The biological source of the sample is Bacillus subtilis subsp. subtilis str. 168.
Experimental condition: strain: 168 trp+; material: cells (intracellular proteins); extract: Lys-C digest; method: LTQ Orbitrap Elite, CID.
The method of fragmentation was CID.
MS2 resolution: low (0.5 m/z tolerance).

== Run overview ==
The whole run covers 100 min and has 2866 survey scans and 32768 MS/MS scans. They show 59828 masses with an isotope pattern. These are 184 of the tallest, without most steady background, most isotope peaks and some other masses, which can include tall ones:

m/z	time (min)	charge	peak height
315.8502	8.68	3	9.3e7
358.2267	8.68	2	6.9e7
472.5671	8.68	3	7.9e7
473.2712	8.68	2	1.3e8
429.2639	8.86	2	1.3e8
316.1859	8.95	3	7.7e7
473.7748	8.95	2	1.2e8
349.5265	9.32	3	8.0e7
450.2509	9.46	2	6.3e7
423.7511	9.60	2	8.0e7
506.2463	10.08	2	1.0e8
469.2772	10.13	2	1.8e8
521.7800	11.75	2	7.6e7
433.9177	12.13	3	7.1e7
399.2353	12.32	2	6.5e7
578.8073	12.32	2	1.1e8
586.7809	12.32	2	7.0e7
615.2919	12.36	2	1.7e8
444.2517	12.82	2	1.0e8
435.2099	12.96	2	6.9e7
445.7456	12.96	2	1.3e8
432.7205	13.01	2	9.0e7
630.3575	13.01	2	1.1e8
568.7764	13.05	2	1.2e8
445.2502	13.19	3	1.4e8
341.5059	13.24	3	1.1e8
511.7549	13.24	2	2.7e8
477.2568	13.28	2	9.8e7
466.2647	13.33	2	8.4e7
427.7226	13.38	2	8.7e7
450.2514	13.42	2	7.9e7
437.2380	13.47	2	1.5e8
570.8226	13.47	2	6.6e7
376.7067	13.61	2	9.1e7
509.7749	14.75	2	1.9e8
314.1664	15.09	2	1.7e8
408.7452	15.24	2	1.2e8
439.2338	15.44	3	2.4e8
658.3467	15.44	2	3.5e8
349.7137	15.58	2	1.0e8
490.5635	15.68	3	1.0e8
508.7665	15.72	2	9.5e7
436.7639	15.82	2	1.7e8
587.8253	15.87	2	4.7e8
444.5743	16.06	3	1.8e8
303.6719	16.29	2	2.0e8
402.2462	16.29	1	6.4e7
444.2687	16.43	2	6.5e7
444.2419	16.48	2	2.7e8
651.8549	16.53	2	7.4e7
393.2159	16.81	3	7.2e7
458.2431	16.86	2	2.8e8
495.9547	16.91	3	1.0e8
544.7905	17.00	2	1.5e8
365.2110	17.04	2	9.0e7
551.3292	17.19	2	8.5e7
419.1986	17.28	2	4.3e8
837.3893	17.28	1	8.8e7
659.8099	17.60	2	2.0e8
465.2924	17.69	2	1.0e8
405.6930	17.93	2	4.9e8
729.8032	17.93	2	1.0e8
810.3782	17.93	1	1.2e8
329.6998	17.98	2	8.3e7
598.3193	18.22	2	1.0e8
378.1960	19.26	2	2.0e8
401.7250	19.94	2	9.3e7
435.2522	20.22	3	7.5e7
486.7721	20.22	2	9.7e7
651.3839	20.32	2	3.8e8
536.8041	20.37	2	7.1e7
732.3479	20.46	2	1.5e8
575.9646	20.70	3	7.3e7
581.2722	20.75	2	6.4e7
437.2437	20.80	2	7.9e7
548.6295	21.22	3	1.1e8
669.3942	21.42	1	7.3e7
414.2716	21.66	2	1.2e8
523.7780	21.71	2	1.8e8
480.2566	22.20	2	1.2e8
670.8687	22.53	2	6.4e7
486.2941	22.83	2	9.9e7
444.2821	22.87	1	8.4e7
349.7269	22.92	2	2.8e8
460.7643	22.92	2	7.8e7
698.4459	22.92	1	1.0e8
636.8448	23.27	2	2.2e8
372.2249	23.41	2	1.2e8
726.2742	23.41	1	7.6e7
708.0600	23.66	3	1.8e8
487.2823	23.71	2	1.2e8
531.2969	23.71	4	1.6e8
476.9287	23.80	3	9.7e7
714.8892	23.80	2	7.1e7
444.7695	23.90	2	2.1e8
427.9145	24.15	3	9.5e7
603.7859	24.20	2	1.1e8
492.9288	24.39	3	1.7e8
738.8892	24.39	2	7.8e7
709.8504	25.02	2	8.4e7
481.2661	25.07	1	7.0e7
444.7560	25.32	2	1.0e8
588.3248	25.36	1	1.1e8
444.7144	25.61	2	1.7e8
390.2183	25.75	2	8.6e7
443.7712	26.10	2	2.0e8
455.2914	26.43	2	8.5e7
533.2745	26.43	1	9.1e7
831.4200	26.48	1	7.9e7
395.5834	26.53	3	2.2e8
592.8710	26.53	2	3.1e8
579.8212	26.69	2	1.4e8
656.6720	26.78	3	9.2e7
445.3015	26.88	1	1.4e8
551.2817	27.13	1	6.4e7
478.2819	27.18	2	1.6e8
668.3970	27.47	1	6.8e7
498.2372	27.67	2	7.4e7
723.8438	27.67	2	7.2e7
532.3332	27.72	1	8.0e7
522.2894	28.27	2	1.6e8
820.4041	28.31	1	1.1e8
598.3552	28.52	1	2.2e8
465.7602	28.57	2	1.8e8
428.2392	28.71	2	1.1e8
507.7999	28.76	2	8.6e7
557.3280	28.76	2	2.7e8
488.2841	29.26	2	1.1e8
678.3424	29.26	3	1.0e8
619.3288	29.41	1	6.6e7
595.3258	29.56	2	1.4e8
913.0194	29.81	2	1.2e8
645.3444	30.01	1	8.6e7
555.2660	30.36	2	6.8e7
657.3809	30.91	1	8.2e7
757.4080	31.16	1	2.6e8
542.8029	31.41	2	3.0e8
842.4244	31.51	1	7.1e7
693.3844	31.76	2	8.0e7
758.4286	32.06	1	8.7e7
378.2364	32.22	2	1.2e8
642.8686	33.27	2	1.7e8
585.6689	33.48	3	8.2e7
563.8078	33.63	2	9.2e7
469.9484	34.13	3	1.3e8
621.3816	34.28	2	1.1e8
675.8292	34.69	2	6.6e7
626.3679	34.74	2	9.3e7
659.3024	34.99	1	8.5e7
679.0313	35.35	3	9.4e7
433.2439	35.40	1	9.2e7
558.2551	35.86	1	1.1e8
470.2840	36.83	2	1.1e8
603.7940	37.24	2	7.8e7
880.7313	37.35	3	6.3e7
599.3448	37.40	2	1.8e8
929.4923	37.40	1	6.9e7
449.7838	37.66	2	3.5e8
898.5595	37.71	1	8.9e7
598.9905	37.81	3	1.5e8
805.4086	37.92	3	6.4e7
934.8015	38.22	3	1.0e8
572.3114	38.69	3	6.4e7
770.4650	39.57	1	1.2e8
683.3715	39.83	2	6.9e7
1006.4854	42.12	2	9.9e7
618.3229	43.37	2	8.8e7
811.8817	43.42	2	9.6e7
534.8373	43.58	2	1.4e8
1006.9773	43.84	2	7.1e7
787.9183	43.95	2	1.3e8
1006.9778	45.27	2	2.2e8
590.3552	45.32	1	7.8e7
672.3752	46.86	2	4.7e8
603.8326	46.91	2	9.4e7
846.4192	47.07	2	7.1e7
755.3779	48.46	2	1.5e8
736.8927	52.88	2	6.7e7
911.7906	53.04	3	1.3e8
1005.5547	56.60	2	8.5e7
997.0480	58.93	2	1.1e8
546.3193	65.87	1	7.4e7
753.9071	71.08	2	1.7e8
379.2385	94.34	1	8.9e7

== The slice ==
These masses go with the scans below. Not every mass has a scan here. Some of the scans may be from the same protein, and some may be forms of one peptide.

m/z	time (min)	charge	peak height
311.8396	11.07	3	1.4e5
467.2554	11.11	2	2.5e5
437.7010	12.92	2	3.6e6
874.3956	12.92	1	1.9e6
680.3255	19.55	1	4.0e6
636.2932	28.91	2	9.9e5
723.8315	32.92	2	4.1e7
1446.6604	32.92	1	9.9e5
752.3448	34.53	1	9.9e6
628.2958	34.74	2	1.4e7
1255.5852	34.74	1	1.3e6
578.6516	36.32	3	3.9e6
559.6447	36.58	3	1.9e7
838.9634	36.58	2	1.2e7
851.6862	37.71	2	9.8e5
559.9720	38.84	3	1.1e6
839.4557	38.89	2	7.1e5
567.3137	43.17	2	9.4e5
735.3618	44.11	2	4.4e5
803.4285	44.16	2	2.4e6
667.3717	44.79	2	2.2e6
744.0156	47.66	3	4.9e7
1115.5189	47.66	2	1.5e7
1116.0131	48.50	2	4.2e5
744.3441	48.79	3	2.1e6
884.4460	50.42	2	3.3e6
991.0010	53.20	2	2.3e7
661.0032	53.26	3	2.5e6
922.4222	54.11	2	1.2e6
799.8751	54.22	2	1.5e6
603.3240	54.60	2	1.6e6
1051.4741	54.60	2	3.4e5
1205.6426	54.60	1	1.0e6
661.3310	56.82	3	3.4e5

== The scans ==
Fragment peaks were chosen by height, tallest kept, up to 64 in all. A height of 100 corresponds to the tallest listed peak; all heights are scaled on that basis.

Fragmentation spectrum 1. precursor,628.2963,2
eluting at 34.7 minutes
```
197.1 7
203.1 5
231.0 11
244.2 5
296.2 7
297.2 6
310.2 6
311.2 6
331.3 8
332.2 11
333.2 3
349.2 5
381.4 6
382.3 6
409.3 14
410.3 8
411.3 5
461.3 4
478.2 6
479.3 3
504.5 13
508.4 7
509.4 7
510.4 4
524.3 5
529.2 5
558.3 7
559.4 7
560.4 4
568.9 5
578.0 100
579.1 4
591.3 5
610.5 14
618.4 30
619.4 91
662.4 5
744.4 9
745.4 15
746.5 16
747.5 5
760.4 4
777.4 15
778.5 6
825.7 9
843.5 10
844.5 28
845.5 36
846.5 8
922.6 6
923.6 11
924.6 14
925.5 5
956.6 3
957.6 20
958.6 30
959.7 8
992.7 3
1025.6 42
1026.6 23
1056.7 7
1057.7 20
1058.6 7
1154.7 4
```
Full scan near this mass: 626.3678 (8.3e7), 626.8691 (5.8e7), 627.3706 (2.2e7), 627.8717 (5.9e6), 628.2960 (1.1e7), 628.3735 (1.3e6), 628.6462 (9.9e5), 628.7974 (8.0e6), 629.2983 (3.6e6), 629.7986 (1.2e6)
Interpreted peaks: 349.2 is y(3) | 478.2 is y(4) | 591.3 is y(5) | 296.2 is y(5)++ | 662.4 is y(6) | 777.4 is y(7) | 924.6 is y(8) | 1025.6 is y(9) | 1154.7 is y(10) | 578.0 is y(10)++ | 231.0 is b(2) | 332.2 is b(3) | 479.3 is b(4) | 504.5 is y(9)-H2O++ | 203.1 is a(2) | 619.4 is p-H2O++ | 925.5 is y(8) M+1 | 1026.6 is y(9) M+1
Best candidate: TETFDAIEMAK
How sure: 99%
From: Enolase (eno, P37869)

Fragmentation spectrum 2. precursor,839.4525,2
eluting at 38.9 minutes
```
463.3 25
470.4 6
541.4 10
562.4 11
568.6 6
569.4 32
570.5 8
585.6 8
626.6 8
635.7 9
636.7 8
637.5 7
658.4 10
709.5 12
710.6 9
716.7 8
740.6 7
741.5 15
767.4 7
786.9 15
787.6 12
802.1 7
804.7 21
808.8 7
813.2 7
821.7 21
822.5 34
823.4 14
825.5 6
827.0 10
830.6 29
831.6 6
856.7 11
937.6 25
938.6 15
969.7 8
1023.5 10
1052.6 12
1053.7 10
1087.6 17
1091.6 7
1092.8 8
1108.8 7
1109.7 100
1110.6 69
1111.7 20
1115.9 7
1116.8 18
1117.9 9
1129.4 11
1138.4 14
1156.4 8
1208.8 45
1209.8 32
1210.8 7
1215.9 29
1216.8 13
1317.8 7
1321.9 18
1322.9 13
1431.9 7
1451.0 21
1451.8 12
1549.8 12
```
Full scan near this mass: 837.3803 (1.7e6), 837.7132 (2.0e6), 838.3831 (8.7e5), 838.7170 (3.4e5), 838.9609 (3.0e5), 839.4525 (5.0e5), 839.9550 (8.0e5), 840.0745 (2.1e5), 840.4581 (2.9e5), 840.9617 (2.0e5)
Interpreted peaks: 463.3 is y(4) | 562.4 is y(5) | 709.5 is y(6) | 822.5 is y(7) | 937.6 is y(8) | 1052.6 is y(9) | 1109.7 is y(10) | 1208.8 is y(11) | 1321.9 is y(12) | 1451.0 is y(13) | 1549.8 is y(14) | 470.4 is b(4) | 569.4 is b(5) | 626.6 is b(6) | 741.5 is b(7) | 856.7 is b(8) | 969.7 is b(9) | 1116.8 is b(10) | 1215.9 is b(11) | 804.7 is y(7)-H2O | 1091.6 is y(10)-H2O | 1092.8 is y(10)-NH3 | 541.4 is a(5) | 830.6 is p-H2O++ | 570.5 is b(5) M+1 | 823.4 is y(7) M+1 | 938.6 is y(8) M+1 | 1053.7 is y(9) M+1 | 1110.6 is y(10) M+1 | 1117.9 is b(10) M+1 | 1209.8 is y(11) M+1 | 1216.8 is b(11) M+1 | 1322.9 is y(12) M+1 | 1451.8 is y(13) M+1
Best candidate: KVQ[Deamidated]LVGDDLFVTNTK
How sure: 95%
From: Enolase (eno, P37869)

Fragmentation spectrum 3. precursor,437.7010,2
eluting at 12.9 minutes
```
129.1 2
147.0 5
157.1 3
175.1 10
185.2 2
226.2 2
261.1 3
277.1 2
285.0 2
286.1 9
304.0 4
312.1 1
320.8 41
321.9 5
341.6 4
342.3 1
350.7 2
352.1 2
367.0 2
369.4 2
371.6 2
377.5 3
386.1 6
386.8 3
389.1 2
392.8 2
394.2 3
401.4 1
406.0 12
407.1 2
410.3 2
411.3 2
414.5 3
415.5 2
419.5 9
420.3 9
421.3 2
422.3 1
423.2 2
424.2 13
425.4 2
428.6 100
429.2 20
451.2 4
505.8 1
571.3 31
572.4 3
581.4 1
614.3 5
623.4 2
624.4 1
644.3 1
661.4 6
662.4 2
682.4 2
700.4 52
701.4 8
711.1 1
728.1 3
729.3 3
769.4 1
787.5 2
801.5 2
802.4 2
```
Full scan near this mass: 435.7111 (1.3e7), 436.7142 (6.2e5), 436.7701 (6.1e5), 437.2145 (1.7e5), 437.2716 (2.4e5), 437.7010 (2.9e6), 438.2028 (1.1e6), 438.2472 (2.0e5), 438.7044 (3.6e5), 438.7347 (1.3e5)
Interpreted peaks: 261.1 is y(2) | 424.2 is y(3) | 571.3 is y(4) | 700.4 is y(5) | 350.7 is y(5)++ | 787.5 is y(6) | 394.2 is y(6)++ | 175.1 is b(2) | 304.0 is b(3) | 451.2 is b(4) | 614.3 is b(5) | 129.1 is y(1)-H2O | 157.1 is b(2)-H2O | 286.1 is b(3)-H2O | 423.2 is a(4) | 428.6 is p-H2O++ | 425.4 is y(3) M+1 | 572.4 is y(4) M+1 | 701.4 is y(5) M+1
Best candidate: SSEFYNK
How sure: 99%
From: Enolase (eno, P37869)

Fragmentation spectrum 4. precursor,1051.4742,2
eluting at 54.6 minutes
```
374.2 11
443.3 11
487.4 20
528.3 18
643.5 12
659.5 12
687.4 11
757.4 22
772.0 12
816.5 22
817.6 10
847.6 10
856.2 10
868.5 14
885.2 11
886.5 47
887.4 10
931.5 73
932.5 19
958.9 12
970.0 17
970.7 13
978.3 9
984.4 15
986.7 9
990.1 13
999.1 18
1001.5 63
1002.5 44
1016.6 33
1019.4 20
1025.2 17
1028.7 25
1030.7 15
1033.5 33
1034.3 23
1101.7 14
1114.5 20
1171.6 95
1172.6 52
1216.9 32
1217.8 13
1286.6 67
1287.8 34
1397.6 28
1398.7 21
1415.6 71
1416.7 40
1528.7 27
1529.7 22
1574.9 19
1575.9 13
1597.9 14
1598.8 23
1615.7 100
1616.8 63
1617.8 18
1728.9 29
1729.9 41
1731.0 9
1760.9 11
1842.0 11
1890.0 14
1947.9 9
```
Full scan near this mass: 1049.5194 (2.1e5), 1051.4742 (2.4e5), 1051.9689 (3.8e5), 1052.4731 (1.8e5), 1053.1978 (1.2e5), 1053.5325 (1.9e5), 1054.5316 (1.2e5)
Interpreted peaks: 528.3 is y(4) | 757.4 is y(6) | 886.5 is y(7) | 1001.5 is y(8) | 1114.5 is y(9) | 1171.6 is y(10) | 1286.6 is y(11) | 1415.6 is y(12) | 1528.7 is y(13) | 1615.7 is y(14) | 1728.9 is y(15) | 1842.0 is y(16) | 970.0 is y(17)++ | 374.2 is b(3) | 487.4 is b(4) | 687.4 is b(6) | 816.5 is b(7) | 931.5 is b(8) | 1101.7 is b(10) | 1216.9 is b(11) | 1574.9 is b(14) | 1760.9 is b(15) | 1890.0 is b(16) | 984.4 is y(8)-NH3 | 1397.6 is y(12)-H2O | 1598.8 is y(14)-NH3 | 659.5 is a(6) | 817.6 is b(7) M+1 | 887.4 is y(7) M+1 | 932.5 is b(8) M+1 | 1002.5 is y(8) M+1 | 1172.6 is y(10) M+1 | 1217.8 is b(11) M+1 | 1287.8 is y(11) M+1 | 1398.7 is y(12)-H2O M+1 | 1416.7 is y(12) M+1 | 1529.7 is y(13) M+1 | 1575.9 is b(14) M+1 | 1616.8 is y(14) M+1
Best candidate: YPIISIEDGLDENDWEGH
How sure: 99%
From: Enolase (eno, P37869)

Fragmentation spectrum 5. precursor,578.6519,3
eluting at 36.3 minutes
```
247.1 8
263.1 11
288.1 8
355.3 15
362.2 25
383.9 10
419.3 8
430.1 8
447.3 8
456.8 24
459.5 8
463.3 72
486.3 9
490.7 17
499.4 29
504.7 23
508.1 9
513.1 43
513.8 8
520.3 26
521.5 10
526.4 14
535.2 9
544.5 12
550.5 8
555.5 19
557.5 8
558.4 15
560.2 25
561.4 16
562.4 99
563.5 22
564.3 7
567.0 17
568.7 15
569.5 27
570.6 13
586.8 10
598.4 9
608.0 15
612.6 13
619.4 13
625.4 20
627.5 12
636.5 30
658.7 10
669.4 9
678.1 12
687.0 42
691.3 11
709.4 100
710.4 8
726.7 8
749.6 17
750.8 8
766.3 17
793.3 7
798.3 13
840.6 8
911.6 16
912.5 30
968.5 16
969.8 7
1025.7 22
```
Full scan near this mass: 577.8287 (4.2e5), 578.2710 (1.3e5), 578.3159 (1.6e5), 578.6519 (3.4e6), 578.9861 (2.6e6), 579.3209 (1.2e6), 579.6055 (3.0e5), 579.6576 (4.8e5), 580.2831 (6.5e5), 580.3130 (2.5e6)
Interpreted peaks: 362.2 is y(3) | 463.3 is y(4) | 562.4 is y(5) | 709.4 is y(6) | 355.3 is y(6)++ | 555.5 is y(10)++ | 526.4 is b(4) | 625.4 is b(5) | 912.5 is b(8) | 456.8 is b(8)++ | 1025.7 is b(9) | 513.1 is b(9)++ | 586.8 is b(10)++ | 636.5 is b(11)++ | 687.0 is b(12)++ | 627.5 is b(11)-H2O++ | 678.1 is b(12)-H2O++ | 563.5 is y(5) M+1 | 710.4 is y(6) M+1
Best candidate: K[Carbamidomethyl]VQLVGDDLFVTNTK
How sure: 30%
Other contenders: KVQLVGDD[Carbamidomethyl]LFVTNTK 20%; KVQLVGD[Carbamidomethyl]DLFVTNTK 20%; anything else 30%
From: Enolase (eno, P37869), if the peptide is right

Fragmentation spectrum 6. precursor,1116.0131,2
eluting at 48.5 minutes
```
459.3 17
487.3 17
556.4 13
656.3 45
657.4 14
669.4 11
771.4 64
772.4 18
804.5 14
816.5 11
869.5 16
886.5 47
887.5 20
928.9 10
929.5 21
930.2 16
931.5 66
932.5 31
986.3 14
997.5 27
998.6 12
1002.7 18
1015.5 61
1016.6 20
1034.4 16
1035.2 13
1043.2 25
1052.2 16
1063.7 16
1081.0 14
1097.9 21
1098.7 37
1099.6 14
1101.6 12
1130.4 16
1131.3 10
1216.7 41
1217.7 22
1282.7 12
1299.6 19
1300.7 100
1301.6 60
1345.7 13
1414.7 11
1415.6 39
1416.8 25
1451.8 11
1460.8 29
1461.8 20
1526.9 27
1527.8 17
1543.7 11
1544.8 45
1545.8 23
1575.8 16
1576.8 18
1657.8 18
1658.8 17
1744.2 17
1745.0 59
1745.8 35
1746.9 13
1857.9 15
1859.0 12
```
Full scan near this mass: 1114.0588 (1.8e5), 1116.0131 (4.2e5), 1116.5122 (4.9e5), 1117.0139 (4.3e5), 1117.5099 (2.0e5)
Relative to scan 4, this peptide measures about 129.08 Da heavier. Shared peaks include that scan's b(4), b(7), b(8), b(10) and b(11). Moved by the same mass: scan 4's y(6) to 886.5 (y(7) here), y(7) to 1015.5 (y(8) here), y(8) to 1130.4 (y(9) here), y(10) to 1300.7 (y(11) here), y(11) to 1415.6 (y(12) here).
Interpreted peaks: 656.3 is y(5) | 771.4 is y(6) | 886.5 is y(7) | 1015.5 is y(8) | 1130.4 is y(9) | 1300.7 is y(11) | 1415.6 is y(12) | 1544.8 is y(13) | 1657.8 is y(14) | 1745.0 is y(15) | 1857.9 is y(16) | 929.5 is y(16)++ | 986.3 is y(17)++ | 487.3 is b(4) | 816.5 is b(7) | 931.5 is b(8) | 1101.6 is b(10) | 1216.7 is b(11) | 1345.7 is b(12) | 1460.8 is b(13) | 1575.8 is b(14) | 1043.2 is b(18)++ | 869.5 is y(7)-NH3 | 997.5 is y(8)-H2O | 1282.7 is y(11)-H2O | 556.4 is b(5)-H2O | 669.4 is b(6)-H2O | 459.3 is a(4) | 657.4 is y(5) M+1 | 772.4 is y(6) M+1 | 887.5 is y(7) M+1 | 932.5 is b(8) M+1 | 998.6 is y(8)-H2O M+1 | 1016.6 is y(8) M+1 | 1131.3 is y(9) M+1 | 1217.7 is b(11) M+1 | 1301.6 is y(11) M+1 | 1416.8 is y(12) M+1 | 1461.8 is b(13) M+1 | 1545.8 is y(13) M+1 | 1576.8 is b(14) M+1 | 1658.8 is y(14) M+1 | 1745.8 is y(15) M+1 | 1859.0 is y(16) M+1
Best candidate: YPIISIEDGLDEN[Deamidated]DWEGHK
How sure: 98%
From: Enolase (eno, P37869)

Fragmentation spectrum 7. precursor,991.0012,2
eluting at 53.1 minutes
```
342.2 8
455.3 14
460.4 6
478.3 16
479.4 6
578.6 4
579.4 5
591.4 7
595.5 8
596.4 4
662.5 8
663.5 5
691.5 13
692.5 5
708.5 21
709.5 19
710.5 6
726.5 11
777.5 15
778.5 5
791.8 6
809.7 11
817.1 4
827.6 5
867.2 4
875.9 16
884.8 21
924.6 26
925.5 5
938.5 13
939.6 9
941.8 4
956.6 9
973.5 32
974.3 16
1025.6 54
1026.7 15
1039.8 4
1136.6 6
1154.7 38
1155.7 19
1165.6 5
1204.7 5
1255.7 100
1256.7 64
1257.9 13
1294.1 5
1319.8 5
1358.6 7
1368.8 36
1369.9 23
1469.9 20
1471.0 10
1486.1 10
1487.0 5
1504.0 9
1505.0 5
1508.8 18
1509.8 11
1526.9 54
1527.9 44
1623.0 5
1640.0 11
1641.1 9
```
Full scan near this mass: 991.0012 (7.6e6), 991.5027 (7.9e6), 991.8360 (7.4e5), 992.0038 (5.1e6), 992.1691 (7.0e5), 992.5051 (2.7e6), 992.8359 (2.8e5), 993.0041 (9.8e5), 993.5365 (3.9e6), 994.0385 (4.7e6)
Compared with scan 1, the neutral mass is about 725.41 Da heavier. Recurring here: scan 1's y(4), y(5), y(6), y(7), y(8), y(9) and y(10). Moved by the same mass: that scan's b(2) to 956.6 (b(9) here), b(4) to 1204.7 (b(11) here).
Interpreted peaks: 478.3 is y(4) | 591.4 is y(5) | 662.5 is y(6) | 777.5 is y(7) | 924.6 is y(8) | 1025.6 is y(9) | 1154.7 is y(10) | 1255.7 is y(11) | 1368.8 is y(12) | 1469.9 is y(13) | 1526.9 is y(14) | 1640.0 is y(15) | 884.8 is y(16)++ | 941.8 is y(17)++ | 342.2 is b(3) | 455.3 is b(4) | 726.5 is b(7) | 827.6 is b(8) | 956.6 is b(9) | 1204.7 is b(11) | 1319.8 is b(12) | 1504.0 is b(14) | 460.4 is y(4)-H2O | 1136.6 is y(10)-H2O | 1508.8 is y(14)-H2O | 1623.0 is y(15)-NH3 | 595.5 is b(6)-H2O | 708.5 is b(7)-H2O | 809.7 is b(8)-H2O | 479.4 is y(4) M+1 | 778.5 is y(7) M+1 | 925.5 is y(8) M+1 | 1026.7 is y(9) M+1 | 1155.7 is y(10) M+1 | 1256.7 is y(11) M+1 | 1369.9 is y(12) M+1 | 1471.0 is y(13) M+1 | 1505.0 is b(14) M+1 | 1527.9 is y(14) M+1 | 1641.1 is y(15) M+1
Best candidate: VNQIGTLTETFDAIEMAK
How sure: 99%
From: Enolase (eno, P37869)

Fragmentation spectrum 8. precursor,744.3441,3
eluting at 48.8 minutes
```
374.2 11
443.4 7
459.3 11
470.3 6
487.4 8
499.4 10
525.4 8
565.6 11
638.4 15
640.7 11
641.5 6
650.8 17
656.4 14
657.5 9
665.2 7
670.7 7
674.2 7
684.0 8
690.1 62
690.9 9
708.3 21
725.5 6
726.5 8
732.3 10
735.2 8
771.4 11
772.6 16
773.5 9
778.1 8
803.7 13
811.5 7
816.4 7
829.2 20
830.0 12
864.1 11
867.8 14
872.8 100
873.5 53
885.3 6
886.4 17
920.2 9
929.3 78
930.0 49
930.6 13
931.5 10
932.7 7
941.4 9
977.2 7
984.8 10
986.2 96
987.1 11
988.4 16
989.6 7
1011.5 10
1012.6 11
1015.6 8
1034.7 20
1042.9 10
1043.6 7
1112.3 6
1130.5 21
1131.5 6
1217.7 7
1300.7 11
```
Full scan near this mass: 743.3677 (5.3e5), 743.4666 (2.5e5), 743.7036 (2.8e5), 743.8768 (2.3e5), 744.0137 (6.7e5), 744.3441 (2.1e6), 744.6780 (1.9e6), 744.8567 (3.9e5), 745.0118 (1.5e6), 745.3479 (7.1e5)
Same neutral mass as scan 6, at another charge and at about the same time. Recurring here: scan 6's b(18)++, y(5), y(6), y(7), y(9), y(11), y(16)++ and y(17)++.
Interpreted peaks: 470.3 is y(4) | 656.4 is y(5) | 771.4 is y(6) | 886.4 is y(7) | 1130.5 is y(9) | 1300.7 is y(11) | 650.8 is y(11)++ | 708.3 is y(12)++ | 829.2 is y(14)++ | 872.8 is y(15)++ | 929.3 is y(16)++ | 986.2 is y(17)++ | 1034.7 is y(18)++ | 690.1 is y(18)+++ | 374.2 is b(3) | 487.4 is b(4) | 816.4 is b(7) | 988.4 is b(9) | 1042.9 is b(18)++ | 638.4 is y(5)-H2O | 459.3 is a(4) | 1131.5 is y(9) M+1
Best candidate: YPIISIEDGLDEN[Deamidated]DWEGHK
How sure: 95%
From: Enolase (eno, P37869)

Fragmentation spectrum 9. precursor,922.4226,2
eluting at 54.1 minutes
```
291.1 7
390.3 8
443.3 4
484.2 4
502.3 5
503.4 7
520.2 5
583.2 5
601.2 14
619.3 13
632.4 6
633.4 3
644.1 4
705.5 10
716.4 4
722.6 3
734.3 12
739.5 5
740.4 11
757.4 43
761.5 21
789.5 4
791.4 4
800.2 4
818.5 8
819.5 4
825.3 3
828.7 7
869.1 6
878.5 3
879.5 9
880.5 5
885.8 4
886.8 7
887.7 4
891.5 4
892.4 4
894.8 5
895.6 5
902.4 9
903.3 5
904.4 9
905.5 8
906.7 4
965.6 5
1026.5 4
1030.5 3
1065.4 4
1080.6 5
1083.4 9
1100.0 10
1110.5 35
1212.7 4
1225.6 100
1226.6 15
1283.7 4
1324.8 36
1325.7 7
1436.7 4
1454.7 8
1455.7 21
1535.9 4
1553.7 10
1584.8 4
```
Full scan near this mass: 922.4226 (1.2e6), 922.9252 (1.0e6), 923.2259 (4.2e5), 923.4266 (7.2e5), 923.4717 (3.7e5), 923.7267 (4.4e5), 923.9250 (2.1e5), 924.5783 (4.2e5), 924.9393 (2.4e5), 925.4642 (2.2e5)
Interpreted peaks: no ion series assigned
Best candidate: no peptide assigned

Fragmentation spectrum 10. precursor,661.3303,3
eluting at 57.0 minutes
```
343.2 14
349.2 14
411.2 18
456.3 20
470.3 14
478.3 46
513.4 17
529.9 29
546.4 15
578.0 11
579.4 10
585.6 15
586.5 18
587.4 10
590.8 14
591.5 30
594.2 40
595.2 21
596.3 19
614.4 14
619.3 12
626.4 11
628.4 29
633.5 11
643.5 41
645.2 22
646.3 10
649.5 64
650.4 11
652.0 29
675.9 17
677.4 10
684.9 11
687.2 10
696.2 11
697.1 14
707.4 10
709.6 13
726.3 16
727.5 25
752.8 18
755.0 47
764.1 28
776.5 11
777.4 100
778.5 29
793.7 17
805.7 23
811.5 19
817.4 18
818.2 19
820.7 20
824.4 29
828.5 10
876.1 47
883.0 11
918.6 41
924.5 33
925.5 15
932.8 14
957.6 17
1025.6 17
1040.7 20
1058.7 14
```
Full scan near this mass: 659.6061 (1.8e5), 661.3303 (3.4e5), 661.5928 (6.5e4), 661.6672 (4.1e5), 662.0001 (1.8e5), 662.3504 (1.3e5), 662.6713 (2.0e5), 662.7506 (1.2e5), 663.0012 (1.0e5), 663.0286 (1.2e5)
Compared with scan 7, this peptide measures about 0.98 Da heavier. Shared peaks include that scan's y(4), y(5), y(7), y(8) and y(9).
Interpreted peaks: 349.2 is y(3) | 478.3 is y(4) | 591.5 is y(5) | 777.4 is y(7) | 924.5 is y(8) | 1025.6 is y(9) | 578.0 is y(10)++ | 628.4 is y(11)++ | 684.9 is y(12)++ | 764.1 is y(14)++ | 820.7 is y(15)++ | 343.2 is b(3) | 456.3 is b(4) | 614.4 is b(6) | 727.5 is b(7) | 828.5 is b(8) | 957.6 is b(9) | 1058.7 is b(10) | 529.9 is b(10)++ | 817.4 is b(15)++ | 883.0 is b(16)++ | 918.6 is b(17)++ | 755.0 is y(14)-H2O++ | 513.4 is y(9)++ or b(5) | 811.5 is b(8)-NH3 or y(15)-H2O++ | 778.5 is y(7) M+1 | 925.5 is y(8) M+1
Best candidate: VN[Deamidated]QIGTLTETFDAIEMAK
How sure: 65%
Other contenders: VNQ[Deamidated]IGTLTETFDAIEMAK 35%
From: Enolase (eno, P37869)

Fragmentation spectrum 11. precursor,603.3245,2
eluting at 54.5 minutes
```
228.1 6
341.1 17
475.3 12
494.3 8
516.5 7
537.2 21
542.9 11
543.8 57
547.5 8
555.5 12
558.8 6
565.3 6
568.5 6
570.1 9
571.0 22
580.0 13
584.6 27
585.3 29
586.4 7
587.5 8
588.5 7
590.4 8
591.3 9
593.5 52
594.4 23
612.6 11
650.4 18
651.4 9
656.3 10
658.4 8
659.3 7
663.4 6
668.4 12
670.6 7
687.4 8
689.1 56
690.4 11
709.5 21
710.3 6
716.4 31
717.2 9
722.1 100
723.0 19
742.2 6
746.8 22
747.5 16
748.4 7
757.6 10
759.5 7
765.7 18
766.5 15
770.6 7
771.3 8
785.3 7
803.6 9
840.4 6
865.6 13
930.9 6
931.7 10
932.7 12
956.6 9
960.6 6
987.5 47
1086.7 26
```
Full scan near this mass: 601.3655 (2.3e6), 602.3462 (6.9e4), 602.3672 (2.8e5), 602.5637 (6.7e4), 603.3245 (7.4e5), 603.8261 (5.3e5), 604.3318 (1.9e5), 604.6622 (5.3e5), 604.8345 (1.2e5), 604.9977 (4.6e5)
Interpreted peaks: 865.6 is y(8) | 228.1 is b(2) | 341.1 is b(3) | 612.6 is b(6) | 840.4 is b(8) | 987.5 is b(9) | 1086.7 is b(10) | 960.6 is y(9)-H2O | 709.5 is y(6) or b(7)-H2O
Best candidate: VQLVGDDLFVT
How sure: 99%
From: Enolase (eno, P37869)

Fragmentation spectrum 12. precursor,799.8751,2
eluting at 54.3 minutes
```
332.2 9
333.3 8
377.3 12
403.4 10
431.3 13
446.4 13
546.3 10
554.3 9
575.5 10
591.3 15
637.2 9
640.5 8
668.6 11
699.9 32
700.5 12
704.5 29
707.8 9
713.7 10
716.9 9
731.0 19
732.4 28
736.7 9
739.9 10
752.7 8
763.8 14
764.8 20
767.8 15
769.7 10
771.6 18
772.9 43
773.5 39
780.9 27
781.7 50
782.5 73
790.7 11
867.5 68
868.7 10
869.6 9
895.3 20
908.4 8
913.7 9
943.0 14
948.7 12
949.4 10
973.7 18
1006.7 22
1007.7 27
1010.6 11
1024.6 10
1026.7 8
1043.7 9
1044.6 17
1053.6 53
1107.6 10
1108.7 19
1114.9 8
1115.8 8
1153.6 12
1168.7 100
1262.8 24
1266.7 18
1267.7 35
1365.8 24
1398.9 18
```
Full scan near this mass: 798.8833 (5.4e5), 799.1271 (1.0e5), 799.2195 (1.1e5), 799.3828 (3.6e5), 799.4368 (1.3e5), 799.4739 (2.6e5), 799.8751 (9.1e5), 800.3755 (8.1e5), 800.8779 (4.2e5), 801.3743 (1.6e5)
Interpreted peaks: 446.4 is y(4) | 575.5 is y(5) | 704.5 is y(6) | 867.5 is y(7) | 1053.6 is y(8) | 1168.7 is y(9) | 1267.7 is y(10) | 1398.9 is y(11) | 699.9 is y(11)++ | 332.2 is b(3) | 431.3 is b(4) | 546.3 is b(5) | 732.4 is b(6) | 1024.6 is b(8) | 1153.6 is b(9) | 1266.7 is b(10) | 1365.8 is b(11) | 403.4 is a(4) | 868.7 is y(7) M+1
Best candidate: AEMVDWYEELVSK
How sure: 99%
From: Enolase (eno, P37869)

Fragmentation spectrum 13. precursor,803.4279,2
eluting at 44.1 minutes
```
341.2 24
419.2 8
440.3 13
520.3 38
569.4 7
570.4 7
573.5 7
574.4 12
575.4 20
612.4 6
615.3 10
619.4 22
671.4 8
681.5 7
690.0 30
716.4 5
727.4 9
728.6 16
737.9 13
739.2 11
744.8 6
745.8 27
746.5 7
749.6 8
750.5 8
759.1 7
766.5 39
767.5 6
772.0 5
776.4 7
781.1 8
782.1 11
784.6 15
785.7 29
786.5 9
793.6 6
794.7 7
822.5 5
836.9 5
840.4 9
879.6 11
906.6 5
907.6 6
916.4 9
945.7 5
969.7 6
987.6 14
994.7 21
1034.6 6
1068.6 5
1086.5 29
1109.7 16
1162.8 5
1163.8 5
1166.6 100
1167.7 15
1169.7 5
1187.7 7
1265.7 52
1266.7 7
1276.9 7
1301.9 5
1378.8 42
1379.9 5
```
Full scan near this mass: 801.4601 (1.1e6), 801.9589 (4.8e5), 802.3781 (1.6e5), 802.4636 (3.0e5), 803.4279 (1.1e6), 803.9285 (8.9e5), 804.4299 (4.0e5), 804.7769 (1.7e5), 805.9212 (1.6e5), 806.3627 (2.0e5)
Interpreted peaks: no ion series assigned
Best candidate: no peptide assigned

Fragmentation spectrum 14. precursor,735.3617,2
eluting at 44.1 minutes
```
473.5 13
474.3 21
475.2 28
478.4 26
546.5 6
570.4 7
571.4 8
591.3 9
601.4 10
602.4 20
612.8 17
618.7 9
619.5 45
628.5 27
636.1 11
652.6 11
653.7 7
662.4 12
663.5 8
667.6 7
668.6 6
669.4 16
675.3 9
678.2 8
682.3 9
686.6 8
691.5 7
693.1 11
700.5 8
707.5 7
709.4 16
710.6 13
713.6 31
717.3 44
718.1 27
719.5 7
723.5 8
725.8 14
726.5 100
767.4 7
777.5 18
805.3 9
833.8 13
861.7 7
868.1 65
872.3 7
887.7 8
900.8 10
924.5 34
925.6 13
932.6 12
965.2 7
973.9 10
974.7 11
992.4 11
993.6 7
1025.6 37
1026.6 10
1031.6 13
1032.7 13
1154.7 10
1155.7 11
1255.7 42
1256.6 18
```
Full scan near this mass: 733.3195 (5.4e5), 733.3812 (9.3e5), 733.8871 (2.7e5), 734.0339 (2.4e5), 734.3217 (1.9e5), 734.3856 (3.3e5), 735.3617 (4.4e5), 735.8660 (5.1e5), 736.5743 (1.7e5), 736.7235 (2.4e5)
Compared with scan 1, this peptide measures about 214.13 Da heavier. The peaks in common include scan 1's y(4), y(5), y(6), y(7), y(8), y(9) and y(10). Shifted by that mass: scan 1's b(3) to 546.5 (b(5) here).
Interpreted peaks: 478.4 is y(4) | 591.3 is y(5) | 662.4 is y(6) | 777.5 is y(7) | 924.5 is y(8) | 1025.6 is y(9) | 1154.7 is y(10) | 1255.7 is y(11) | 628.5 is y(11)++ | 546.5 is b(5) | 619.5 is y(11)-H2O++ | 675.3 is b(6)-H2O | 974.7 is b(9)-H2O | 726.5 is p-H2O++ | 925.6 is y(8) M+1 | 1026.6 is y(9) M+1 | 1256.6 is y(11) M+1
Best candidate: TLTETFDAIEMAK
How sure: 99%
From: Enolase (eno, P37869)

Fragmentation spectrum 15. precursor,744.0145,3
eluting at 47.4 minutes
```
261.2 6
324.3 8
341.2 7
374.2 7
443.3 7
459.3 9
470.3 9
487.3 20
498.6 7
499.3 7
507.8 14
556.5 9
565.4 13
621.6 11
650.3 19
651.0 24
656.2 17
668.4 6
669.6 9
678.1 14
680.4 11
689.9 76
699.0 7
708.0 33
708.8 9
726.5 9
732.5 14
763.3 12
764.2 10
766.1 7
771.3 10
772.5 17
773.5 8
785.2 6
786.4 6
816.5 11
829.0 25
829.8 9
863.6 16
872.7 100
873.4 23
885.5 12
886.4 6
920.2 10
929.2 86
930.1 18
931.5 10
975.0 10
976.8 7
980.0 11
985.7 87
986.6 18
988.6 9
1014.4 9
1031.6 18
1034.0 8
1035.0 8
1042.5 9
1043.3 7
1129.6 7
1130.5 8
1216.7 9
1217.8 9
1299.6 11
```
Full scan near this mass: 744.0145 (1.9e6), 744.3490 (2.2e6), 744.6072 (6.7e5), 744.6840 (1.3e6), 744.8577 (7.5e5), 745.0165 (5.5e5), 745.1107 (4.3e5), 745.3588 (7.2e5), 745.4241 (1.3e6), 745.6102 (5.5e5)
Compared with scan 8, this peptide measures about 0.99 Da lighter. Shared peaks include that scan's y(5), y(6), y(12)++, y(14)++, y(15)++, y(16)++, y(17)++ and y(18)+++.
Interpreted peaks: 341.2 is y(3) | 470.3 is y(4) | 656.2 is y(5) | 771.3 is y(6) | 885.5 is y(7) | 443.3 is y(7)++ | 1014.4 is y(8) | 507.8 is y(8)++ | 1129.6 is y(9) | 565.4 is y(9)++ | 621.6 is y(10)++ | 1299.6 is y(11) | 650.3 is y(11)++ | 708.0 is y(12)++ | 772.5 is y(13)++ | 829.0 is y(14)++ | 872.7 is y(15)++ | 929.2 is y(16)++ | 985.7 is y(17)++ | 689.9 is y(18)+++ | 261.2 is b(2) | 374.2 is b(3) | 487.3 is b(4) | 816.5 is b(7) | 931.5 is b(8) | 988.6 is b(9) | 1216.7 is b(11) | 1042.5 is b(18)++ | 324.3 is y(3)-NH3 | 699.0 is y(12)-H2O++ | 459.3 is a(4) | 886.4 is y(7) M+1
Best candidate: YPIISIEDGLDENDWEGHK
How sure: 99%
From: Enolase (eno, P37869)

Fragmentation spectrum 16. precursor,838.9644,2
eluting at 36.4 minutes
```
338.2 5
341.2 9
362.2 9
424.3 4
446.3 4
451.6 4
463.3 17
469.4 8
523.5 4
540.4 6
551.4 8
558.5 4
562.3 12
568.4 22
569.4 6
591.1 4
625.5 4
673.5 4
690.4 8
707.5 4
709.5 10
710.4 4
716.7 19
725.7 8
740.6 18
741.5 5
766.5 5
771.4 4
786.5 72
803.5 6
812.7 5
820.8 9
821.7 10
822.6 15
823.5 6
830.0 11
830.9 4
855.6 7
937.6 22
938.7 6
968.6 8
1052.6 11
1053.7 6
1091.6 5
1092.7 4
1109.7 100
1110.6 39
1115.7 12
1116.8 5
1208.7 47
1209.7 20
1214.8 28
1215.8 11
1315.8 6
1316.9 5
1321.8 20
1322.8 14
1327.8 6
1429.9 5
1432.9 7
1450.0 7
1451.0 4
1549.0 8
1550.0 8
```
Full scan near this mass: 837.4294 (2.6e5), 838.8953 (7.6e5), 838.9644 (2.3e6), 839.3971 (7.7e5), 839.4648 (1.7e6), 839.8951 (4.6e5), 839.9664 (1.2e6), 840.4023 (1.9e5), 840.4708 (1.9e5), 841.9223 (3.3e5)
Against scan 2, this peptide measures about 0.98 Da lighter. The peaks in common include that scan's y(5), y(6), y(7), y(8), y(9), y(10), y(11) and y(12).
Interpreted peaks: 362.2 is y(3) | 463.3 is y(4) | 562.3 is y(5) | 709.5 is y(6) | 822.6 is y(7) | 937.6 is y(8) | 1052.6 is y(9) | 1109.7 is y(10) | 1208.7 is y(11) | 1321.8 is y(12) | 1450.0 is y(13) | 725.7 is y(13)++ | 1549.0 is y(14) | 469.4 is b(4) | 568.4 is b(5) | 625.5 is b(6) | 740.6 is b(7) | 855.6 is b(8) | 968.6 is b(9) | 1115.7 is b(10) | 1214.8 is b(11) | 1315.8 is b(12) | 1429.9 is b(13) | 446.3 is y(4)-NH3 | 1091.6 is y(10)-H2O | 1432.9 is y(13)-NH3 | 716.7 is y(13)-H2O++ | 551.4 is b(5)-NH3 | 540.4 is a(5) | 830.0 is p-H2O++ | 569.4 is b(5) M+1 | 710.4 is y(6) M+1 | 741.5 is b(7) M+1 | 823.5 is y(7) M+1 | 938.7 is y(8) M+1 | 1053.7 is y(9) M+1 | 1110.6 is y(10) M+1 | 1116.8 is b(10) M+1 | 1209.7 is y(11) M+1 | 1215.8 is b(11) M+1 | 1316.9 is b(12) M+1 | 1322.8 is y(12) M+1 | 1451.0 is y(13) M+1 | 1550.0 is y(14) M+1
Best candidate: KVQLVGDDLFVTNTK
How sure: 99%
From: Enolase (eno, P37869)

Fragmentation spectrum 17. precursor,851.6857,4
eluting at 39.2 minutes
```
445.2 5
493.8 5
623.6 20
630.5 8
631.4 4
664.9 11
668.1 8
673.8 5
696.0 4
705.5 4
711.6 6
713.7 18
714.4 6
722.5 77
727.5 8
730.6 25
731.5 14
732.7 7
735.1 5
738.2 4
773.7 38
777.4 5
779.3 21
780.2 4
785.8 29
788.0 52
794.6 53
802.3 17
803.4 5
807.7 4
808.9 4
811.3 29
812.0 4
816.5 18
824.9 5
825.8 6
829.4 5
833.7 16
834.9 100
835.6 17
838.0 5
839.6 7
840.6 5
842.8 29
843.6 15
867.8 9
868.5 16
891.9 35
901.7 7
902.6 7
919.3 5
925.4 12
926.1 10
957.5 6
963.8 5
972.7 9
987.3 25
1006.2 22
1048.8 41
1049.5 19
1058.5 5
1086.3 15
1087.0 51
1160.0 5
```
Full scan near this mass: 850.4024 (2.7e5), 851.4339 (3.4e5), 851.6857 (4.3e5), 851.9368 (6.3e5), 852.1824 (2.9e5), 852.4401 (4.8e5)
Interpreted peaks: 445.2 is y(4) | 630.5 is y(6) | 802.3 is y(8) | 972.7 is y(10) | 773.7 is b(22)+++ | 811.3 is b(23)+++ | 834.9 is b(24)+++ | 891.9 is b(26)+++ | 925.4 is b(27)+++ | 1048.8 is b(31)+++ | 1086.3 is b(32)+++ | 714.4 is y(7)-NH3 | 835.6 is y(17)-H2O++ | 631.4 is y(6) M+1 | 803.4 is y(8) M+1
Best candidate: RAGYTAVISHRSGETEDSTIADIAVATNAGQIK selected as M+1
How sure: 45%
Other contenders: R[Deamidated]AGYTAVISHRSGETEDSTIADIAVATNAGQIK 35%; anything else 20%
From: Enolase (eno, P37869), if the peptide is right

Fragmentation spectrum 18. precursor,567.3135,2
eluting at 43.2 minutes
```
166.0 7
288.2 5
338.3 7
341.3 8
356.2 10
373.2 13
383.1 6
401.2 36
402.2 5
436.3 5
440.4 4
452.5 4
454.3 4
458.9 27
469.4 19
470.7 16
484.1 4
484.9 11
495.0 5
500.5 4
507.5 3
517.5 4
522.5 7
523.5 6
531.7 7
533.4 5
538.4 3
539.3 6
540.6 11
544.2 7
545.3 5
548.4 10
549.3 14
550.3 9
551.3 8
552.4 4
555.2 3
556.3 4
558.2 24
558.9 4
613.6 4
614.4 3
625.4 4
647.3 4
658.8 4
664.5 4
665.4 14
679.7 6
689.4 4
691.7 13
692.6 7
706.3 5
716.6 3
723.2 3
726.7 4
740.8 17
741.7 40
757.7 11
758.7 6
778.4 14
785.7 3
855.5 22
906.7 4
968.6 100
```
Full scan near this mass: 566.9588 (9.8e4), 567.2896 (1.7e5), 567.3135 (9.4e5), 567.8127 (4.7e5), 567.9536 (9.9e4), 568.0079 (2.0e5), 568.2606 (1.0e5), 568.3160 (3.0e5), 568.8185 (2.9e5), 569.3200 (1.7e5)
Against scan 16, this peptide measures about 543.30 Da lighter. Recurring here: that scan's b(4), b(6), b(8) and b(9). Moved by the same mass: that scan's y(6) to 166.0 (y(1) here), y(11) to 665.4 (y(6) here), y(12) to 778.4 (y(7) here).
Interpreted peaks: 166.0 is y(1) | 665.4 is y(6) | 778.4 is y(7) | 356.2 is b(3) | 469.4 is b(4) | 625.4 is b(6) | 855.5 is b(8) | 968.6 is b(9) | 484.9 is b(9)++ | 548.4 is y(5)-H2O | 647.3 is y(6)-H2O | 338.3 is b(3)-H2O | 452.5 is b(4)-NH3 | 558.2 is p-H2O++
Best candidate: KVQLVGDDLF
How sure: 99%
From: Enolase (eno, P37869)

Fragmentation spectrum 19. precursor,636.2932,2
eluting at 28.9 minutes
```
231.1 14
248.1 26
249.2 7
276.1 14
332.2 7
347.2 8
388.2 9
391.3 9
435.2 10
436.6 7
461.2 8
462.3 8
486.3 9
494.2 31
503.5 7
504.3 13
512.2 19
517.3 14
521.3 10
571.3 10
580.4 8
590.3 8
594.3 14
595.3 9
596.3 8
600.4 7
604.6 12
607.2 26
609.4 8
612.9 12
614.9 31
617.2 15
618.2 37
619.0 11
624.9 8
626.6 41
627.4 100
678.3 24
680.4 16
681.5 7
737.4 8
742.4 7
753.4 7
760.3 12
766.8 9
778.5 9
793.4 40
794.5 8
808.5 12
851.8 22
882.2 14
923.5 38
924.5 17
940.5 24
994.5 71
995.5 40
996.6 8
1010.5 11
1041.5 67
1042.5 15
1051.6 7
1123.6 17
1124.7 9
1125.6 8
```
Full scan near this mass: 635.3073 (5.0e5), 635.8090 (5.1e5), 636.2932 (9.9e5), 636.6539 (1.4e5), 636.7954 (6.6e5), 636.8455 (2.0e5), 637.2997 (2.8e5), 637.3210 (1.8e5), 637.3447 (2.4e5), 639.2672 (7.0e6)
Compared with scan 1, the neutral mass is about 15.99 Da heavier. The peaks in common include scan 1's b(2) and b(3). Shifted by that mass: that scan's y(4) to 494.2, y(5) to 607.2, y(6) to 678.3, y(7) to 793.4, y(8) to 940.5.
Interpreted peaks: 494.2 is y(4) | 607.2 is y(5) | 678.3 is y(6) | 793.4 is y(7) | 940.5 is y(8) | 1041.5 is y(9) | 521.3 is y(9)++ | 231.1 is b(2) | 332.2 is b(3) | 594.3 is b(5) | 778.5 is b(7) | 347.2 is y(3)-H2O | 590.3 is y(5)-NH3 | 461.2 is b(4)-H2O | 760.3 is b(7)-H2O | 627.4 is p-H2O++ | 794.5 is y(7) M+1 | 1042.5 is y(9) M+1
Best candidate: TETFDAIEM[Oxidation]AK
How sure: 99%
From: Enolase (eno, P37869)

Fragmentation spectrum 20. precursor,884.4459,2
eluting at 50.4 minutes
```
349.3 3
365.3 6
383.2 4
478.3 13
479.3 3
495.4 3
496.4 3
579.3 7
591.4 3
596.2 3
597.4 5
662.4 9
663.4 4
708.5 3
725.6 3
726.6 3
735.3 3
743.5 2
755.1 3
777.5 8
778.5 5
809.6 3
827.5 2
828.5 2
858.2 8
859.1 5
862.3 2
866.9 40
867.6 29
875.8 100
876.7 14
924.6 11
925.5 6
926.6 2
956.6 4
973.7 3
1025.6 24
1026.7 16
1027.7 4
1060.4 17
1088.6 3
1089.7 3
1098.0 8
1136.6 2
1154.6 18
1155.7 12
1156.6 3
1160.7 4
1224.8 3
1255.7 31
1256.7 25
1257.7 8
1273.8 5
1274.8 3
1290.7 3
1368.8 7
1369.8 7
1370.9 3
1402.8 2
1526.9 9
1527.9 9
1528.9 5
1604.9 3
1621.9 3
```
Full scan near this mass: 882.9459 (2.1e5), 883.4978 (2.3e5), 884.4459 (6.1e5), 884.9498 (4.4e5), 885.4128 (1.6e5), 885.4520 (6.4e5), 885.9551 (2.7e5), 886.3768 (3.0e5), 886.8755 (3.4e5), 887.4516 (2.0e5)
Against scan 7, this peptide measures about 213.11 Da lighter. Recurring here: that scan's y(6), y(7), y(8), y(9), y(10), y(11), y(12) and y(14). Moved by the same mass: scan 7's b(9) to 743.5 (b(7) here), b(14) to 1290.7 (b(12) here).
Interpreted peaks: 349.3 is y(3) | 478.3 is y(4) | 591.4 is y(5) | 662.4 is y(6) | 777.5 is y(7) | 924.6 is y(8) | 1025.6 is y(9) | 1154.6 is y(10) | 1255.7 is y(11) | 1368.8 is y(12) | 1526.9 is y(14) | 743.5 is b(7) | 1290.7 is b(12) | 1136.6 is y(10)-H2O | 383.2 is b(4)-NH3 | 495.4 is b(5)-H2O | 496.4 is b(5)-NH3 | 597.4 is b(6)-NH3 | 725.6 is b(7)-H2O | 827.5 is b(8)-NH3 | 973.7 is b(9)-H2O | 1088.6 is b(10)-H2O | 1160.7 is b(11)-NH3 | 1273.8 is b(12)-NH3 | 1402.8 is b(13)-NH3 | 1604.9 is b(15)-NH3 | 875.8 is p-H2O++ | 479.3 is y(4) M+1 | 663.4 is y(6) M+1 | 778.5 is y(7) M+1 | 925.5 is y(8) M+1 | 1026.7 is y(9) M+1 | 1155.7 is y(10) M+1 | 1256.7 is y(11) M+1 | 1274.8 is b(12)-NH3 M+1 | 1369.8 is y(12) M+1 | 1527.9 is y(14) M+1
Best candidate: QIGTLTETFDAIEMAK
How sure: 99%
From: Enolase (eno, P37869)

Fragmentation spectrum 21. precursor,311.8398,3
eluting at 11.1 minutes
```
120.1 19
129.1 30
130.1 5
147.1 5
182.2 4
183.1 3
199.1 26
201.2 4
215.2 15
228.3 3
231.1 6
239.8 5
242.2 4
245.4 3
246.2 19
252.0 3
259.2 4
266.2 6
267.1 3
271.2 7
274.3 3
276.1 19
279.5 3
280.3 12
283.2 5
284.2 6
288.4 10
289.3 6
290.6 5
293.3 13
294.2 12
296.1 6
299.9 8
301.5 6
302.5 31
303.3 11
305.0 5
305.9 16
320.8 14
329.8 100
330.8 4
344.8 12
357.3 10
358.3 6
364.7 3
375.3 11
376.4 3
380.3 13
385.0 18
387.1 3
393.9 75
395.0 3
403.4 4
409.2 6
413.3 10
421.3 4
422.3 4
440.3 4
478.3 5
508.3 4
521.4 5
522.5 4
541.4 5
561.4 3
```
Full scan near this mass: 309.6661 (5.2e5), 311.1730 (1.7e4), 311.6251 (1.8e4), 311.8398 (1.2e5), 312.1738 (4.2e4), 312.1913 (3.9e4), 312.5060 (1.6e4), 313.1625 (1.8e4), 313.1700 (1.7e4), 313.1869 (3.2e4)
Interpreted peaks: 147.1 is y(1) | 246.2 is y(2) | 375.3 is y(3) | 561.4 is y(5) | 329.8 is y(6)++ | 393.9 is y(7)++ | 276.1 is b(2) | 280.3 is b(5)++ | 344.8 is b(6)++ | 129.1 is y(1)-H2O | 357.3 is y(3)-H2O | 320.8 is y(6)-H2O++ | 305.9 is p-H2O+++ | 120.1 is imm(F) | 376.4 is y(3) M+1
Best candidate: FKPGEEVK
How sure: 99%
From: Enolase (eno, P37869)

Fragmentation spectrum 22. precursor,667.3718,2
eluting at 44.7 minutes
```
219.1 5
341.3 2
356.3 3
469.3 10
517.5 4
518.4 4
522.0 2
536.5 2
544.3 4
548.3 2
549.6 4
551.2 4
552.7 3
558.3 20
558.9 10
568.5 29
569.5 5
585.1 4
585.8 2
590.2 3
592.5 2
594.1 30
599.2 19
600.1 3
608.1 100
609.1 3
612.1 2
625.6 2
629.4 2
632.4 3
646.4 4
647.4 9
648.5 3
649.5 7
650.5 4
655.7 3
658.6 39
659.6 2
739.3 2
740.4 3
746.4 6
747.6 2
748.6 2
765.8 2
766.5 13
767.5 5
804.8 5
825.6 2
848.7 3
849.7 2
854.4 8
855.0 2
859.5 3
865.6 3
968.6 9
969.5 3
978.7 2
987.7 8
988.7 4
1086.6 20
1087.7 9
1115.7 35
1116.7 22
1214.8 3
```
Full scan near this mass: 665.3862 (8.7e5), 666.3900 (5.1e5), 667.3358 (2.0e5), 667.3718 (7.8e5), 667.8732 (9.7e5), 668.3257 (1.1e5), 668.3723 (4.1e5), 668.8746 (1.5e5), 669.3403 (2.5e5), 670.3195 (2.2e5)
Against scan 11, this peptide measures about 128.09 Da heavier. Shared peaks include that scan's y(8). Moved by the same mass: scan 11's b(2) to 356.3 (b(3) here), b(3) to 469.3 (b(4) here), b(6) to 740.4 (b(7) here), b(8) to 968.6 (b(9) here), b(9) to 1115.7 (b(10) here).
Interpreted peaks: 219.1 is y(2) | 594.1 is y(5) | 766.5 is y(7) | 865.6 is y(8) | 978.7 is y(9) | 356.3 is b(3) | 469.3 is b(4) | 568.5 is b(5) | 625.6 is b(6) | 740.4 is b(7) | 968.6 is b(9) | 1115.7 is b(10) | 558.3 is b(10)++ | 1214.8 is b(11) | 608.1 is b(11)++ | 658.6 is p-H2O++ | 569.5 is b(5) M+1 | 767.5 is y(7) M+1 | 969.5 is b(9) M+1 | 1116.7 is b(10) M+1
Best candidate: KVQLVGDDLFVT
How sure: 99%
From: Enolase (eno, P37869)

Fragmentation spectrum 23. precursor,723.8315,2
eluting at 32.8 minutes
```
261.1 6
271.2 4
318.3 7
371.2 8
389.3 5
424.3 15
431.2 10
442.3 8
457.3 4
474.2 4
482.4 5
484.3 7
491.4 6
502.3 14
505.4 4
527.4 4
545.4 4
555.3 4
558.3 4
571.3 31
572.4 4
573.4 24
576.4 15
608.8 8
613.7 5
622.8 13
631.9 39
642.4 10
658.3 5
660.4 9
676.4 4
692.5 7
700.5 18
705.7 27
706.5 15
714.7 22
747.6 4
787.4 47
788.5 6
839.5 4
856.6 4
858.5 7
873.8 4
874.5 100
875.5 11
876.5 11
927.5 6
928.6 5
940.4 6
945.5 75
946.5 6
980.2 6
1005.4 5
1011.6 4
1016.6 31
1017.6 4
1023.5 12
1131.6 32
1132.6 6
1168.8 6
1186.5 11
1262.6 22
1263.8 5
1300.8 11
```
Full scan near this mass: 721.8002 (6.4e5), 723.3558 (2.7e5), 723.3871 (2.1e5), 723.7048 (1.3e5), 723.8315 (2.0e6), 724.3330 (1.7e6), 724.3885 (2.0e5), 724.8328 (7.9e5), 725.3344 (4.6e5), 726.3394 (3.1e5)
Against scan 3, this peptide measures about 572.26 Da heavier. The peaks in common include that scan's y(2), y(3), y(4), y(5) and y(6). Moved by the same mass: that scan's b(3) to 876.5 (b(9) here), b(4) to 1023.5 (b(10) here), b(5) to 1186.5 (b(11) here).
Interpreted peaks: 261.1 is y(2) | 424.3 is y(3) | 571.3 is y(4) | 700.5 is y(5) | 787.4 is y(6) | 874.5 is y(7) | 945.5 is y(8) | 1016.6 is y(9) | 1131.6 is y(10) | 1262.6 is y(11) | 631.9 is y(11)++ | 431.2 is b(4) | 502.3 is b(5) | 573.4 is b(6) | 660.4 is b(7) | 876.5 is b(9) | 1023.5 is b(10) | 1186.5 is b(11) | 1300.8 is b(12) | 927.5 is y(8)-H2O | 484.3 is b(5)-H2O | 555.3 is b(6)-H2O | 642.4 is b(7)-H2O | 858.5 is b(9)-H2O | 1005.4 is b(10)-H2O | 474.2 is a(5) | 545.4 is a(6) | 572.4 is y(4) M+1 | 788.5 is y(6) M+1 | 875.5 is y(7) M+1 | 946.5 is y(8) M+1 | 1017.6 is y(9) M+1 | 1132.6 is y(10) M+1 | 1263.8 is y(11) M+1
Best candidate: LAMDAASSEFYNK
How sure: 99%
From: Enolase (eno, P37869)

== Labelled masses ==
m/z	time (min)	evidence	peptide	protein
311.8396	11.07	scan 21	FKPGEEVK	eno
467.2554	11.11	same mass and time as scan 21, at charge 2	FKPGEEVK	eno
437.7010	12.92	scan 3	SSEFYNK	eno
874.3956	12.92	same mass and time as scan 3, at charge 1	SSEFYNK	eno
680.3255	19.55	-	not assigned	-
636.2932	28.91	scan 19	TETFDAIEM[Oxidation]AK	eno
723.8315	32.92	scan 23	LAMDAASSEFYNK	eno
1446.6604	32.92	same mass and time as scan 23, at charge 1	LAMDAASSEFYNK	eno
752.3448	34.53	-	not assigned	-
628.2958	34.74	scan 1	TETFDAIEMAK	eno
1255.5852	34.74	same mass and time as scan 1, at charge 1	TETFDAIEMAK	eno
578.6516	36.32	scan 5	K[Carbamidomethyl]VQLVGDDLFVTNTK (only a guess)	eno, if the peptide is right
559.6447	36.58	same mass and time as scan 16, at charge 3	KVQLVGDDLFVTNTK	eno
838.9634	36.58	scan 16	KVQLVGDDLFVTNTK	eno
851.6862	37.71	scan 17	RAGYTAVISHRSGETEDSTIADIAVATNAGQIK selected as M+1 (only a guess)	eno, if the peptide is right
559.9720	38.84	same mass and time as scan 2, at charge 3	KVQ[Deamidated]LVGDDLFVTNTK	eno
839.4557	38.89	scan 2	KVQ[Deamidated]LVGDDLFVTNTK	eno
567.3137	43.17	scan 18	KVQLVGDDLF	eno
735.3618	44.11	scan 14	TLTETFDAIEMAK	eno
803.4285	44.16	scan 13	not assigned	-
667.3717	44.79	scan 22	KVQLVGDDLFVT	eno
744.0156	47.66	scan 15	YPIISIEDGLDENDWEGHK	eno
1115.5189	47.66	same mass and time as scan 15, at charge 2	YPIISIEDGLDENDWEGHK	eno
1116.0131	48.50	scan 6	YPIISIEDGLDEN[Deamidated]DWEGHK	eno
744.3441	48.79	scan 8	YPIISIEDGLDEN[Deamidated]DWEGHK	eno
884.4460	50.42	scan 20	QIGTLTETFDAIEMAK	eno
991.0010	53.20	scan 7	VNQIGTLTETFDAIEMAK	eno
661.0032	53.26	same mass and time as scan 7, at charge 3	VNQIGTLTETFDAIEMAK	eno
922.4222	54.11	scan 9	not assigned	-
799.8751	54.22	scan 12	AEMVDWYEELVSK	eno
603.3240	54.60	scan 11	VQLVGDDLFVT	eno
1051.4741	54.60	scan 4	YPIISIEDGLDENDWEGH	eno
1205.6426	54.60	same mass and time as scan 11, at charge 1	VQLVGDDLFVT	eno
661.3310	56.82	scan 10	VN[Deamidated]QIGTLTETFDAIEMAK (site uncertain)	eno

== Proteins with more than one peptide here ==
- Scans 1, 2, 3, 4, 6, 7, 8, 10, 11, 12, 14, 15, 16, 18, 19, 20, 21, 22 and 23: 14 peptides of Enolase (eno, P37869). These scans cover residues 231-251, 268-299, 308-322 and 340-357 of its 430 residues. Scans 5 and 17 may belong here too.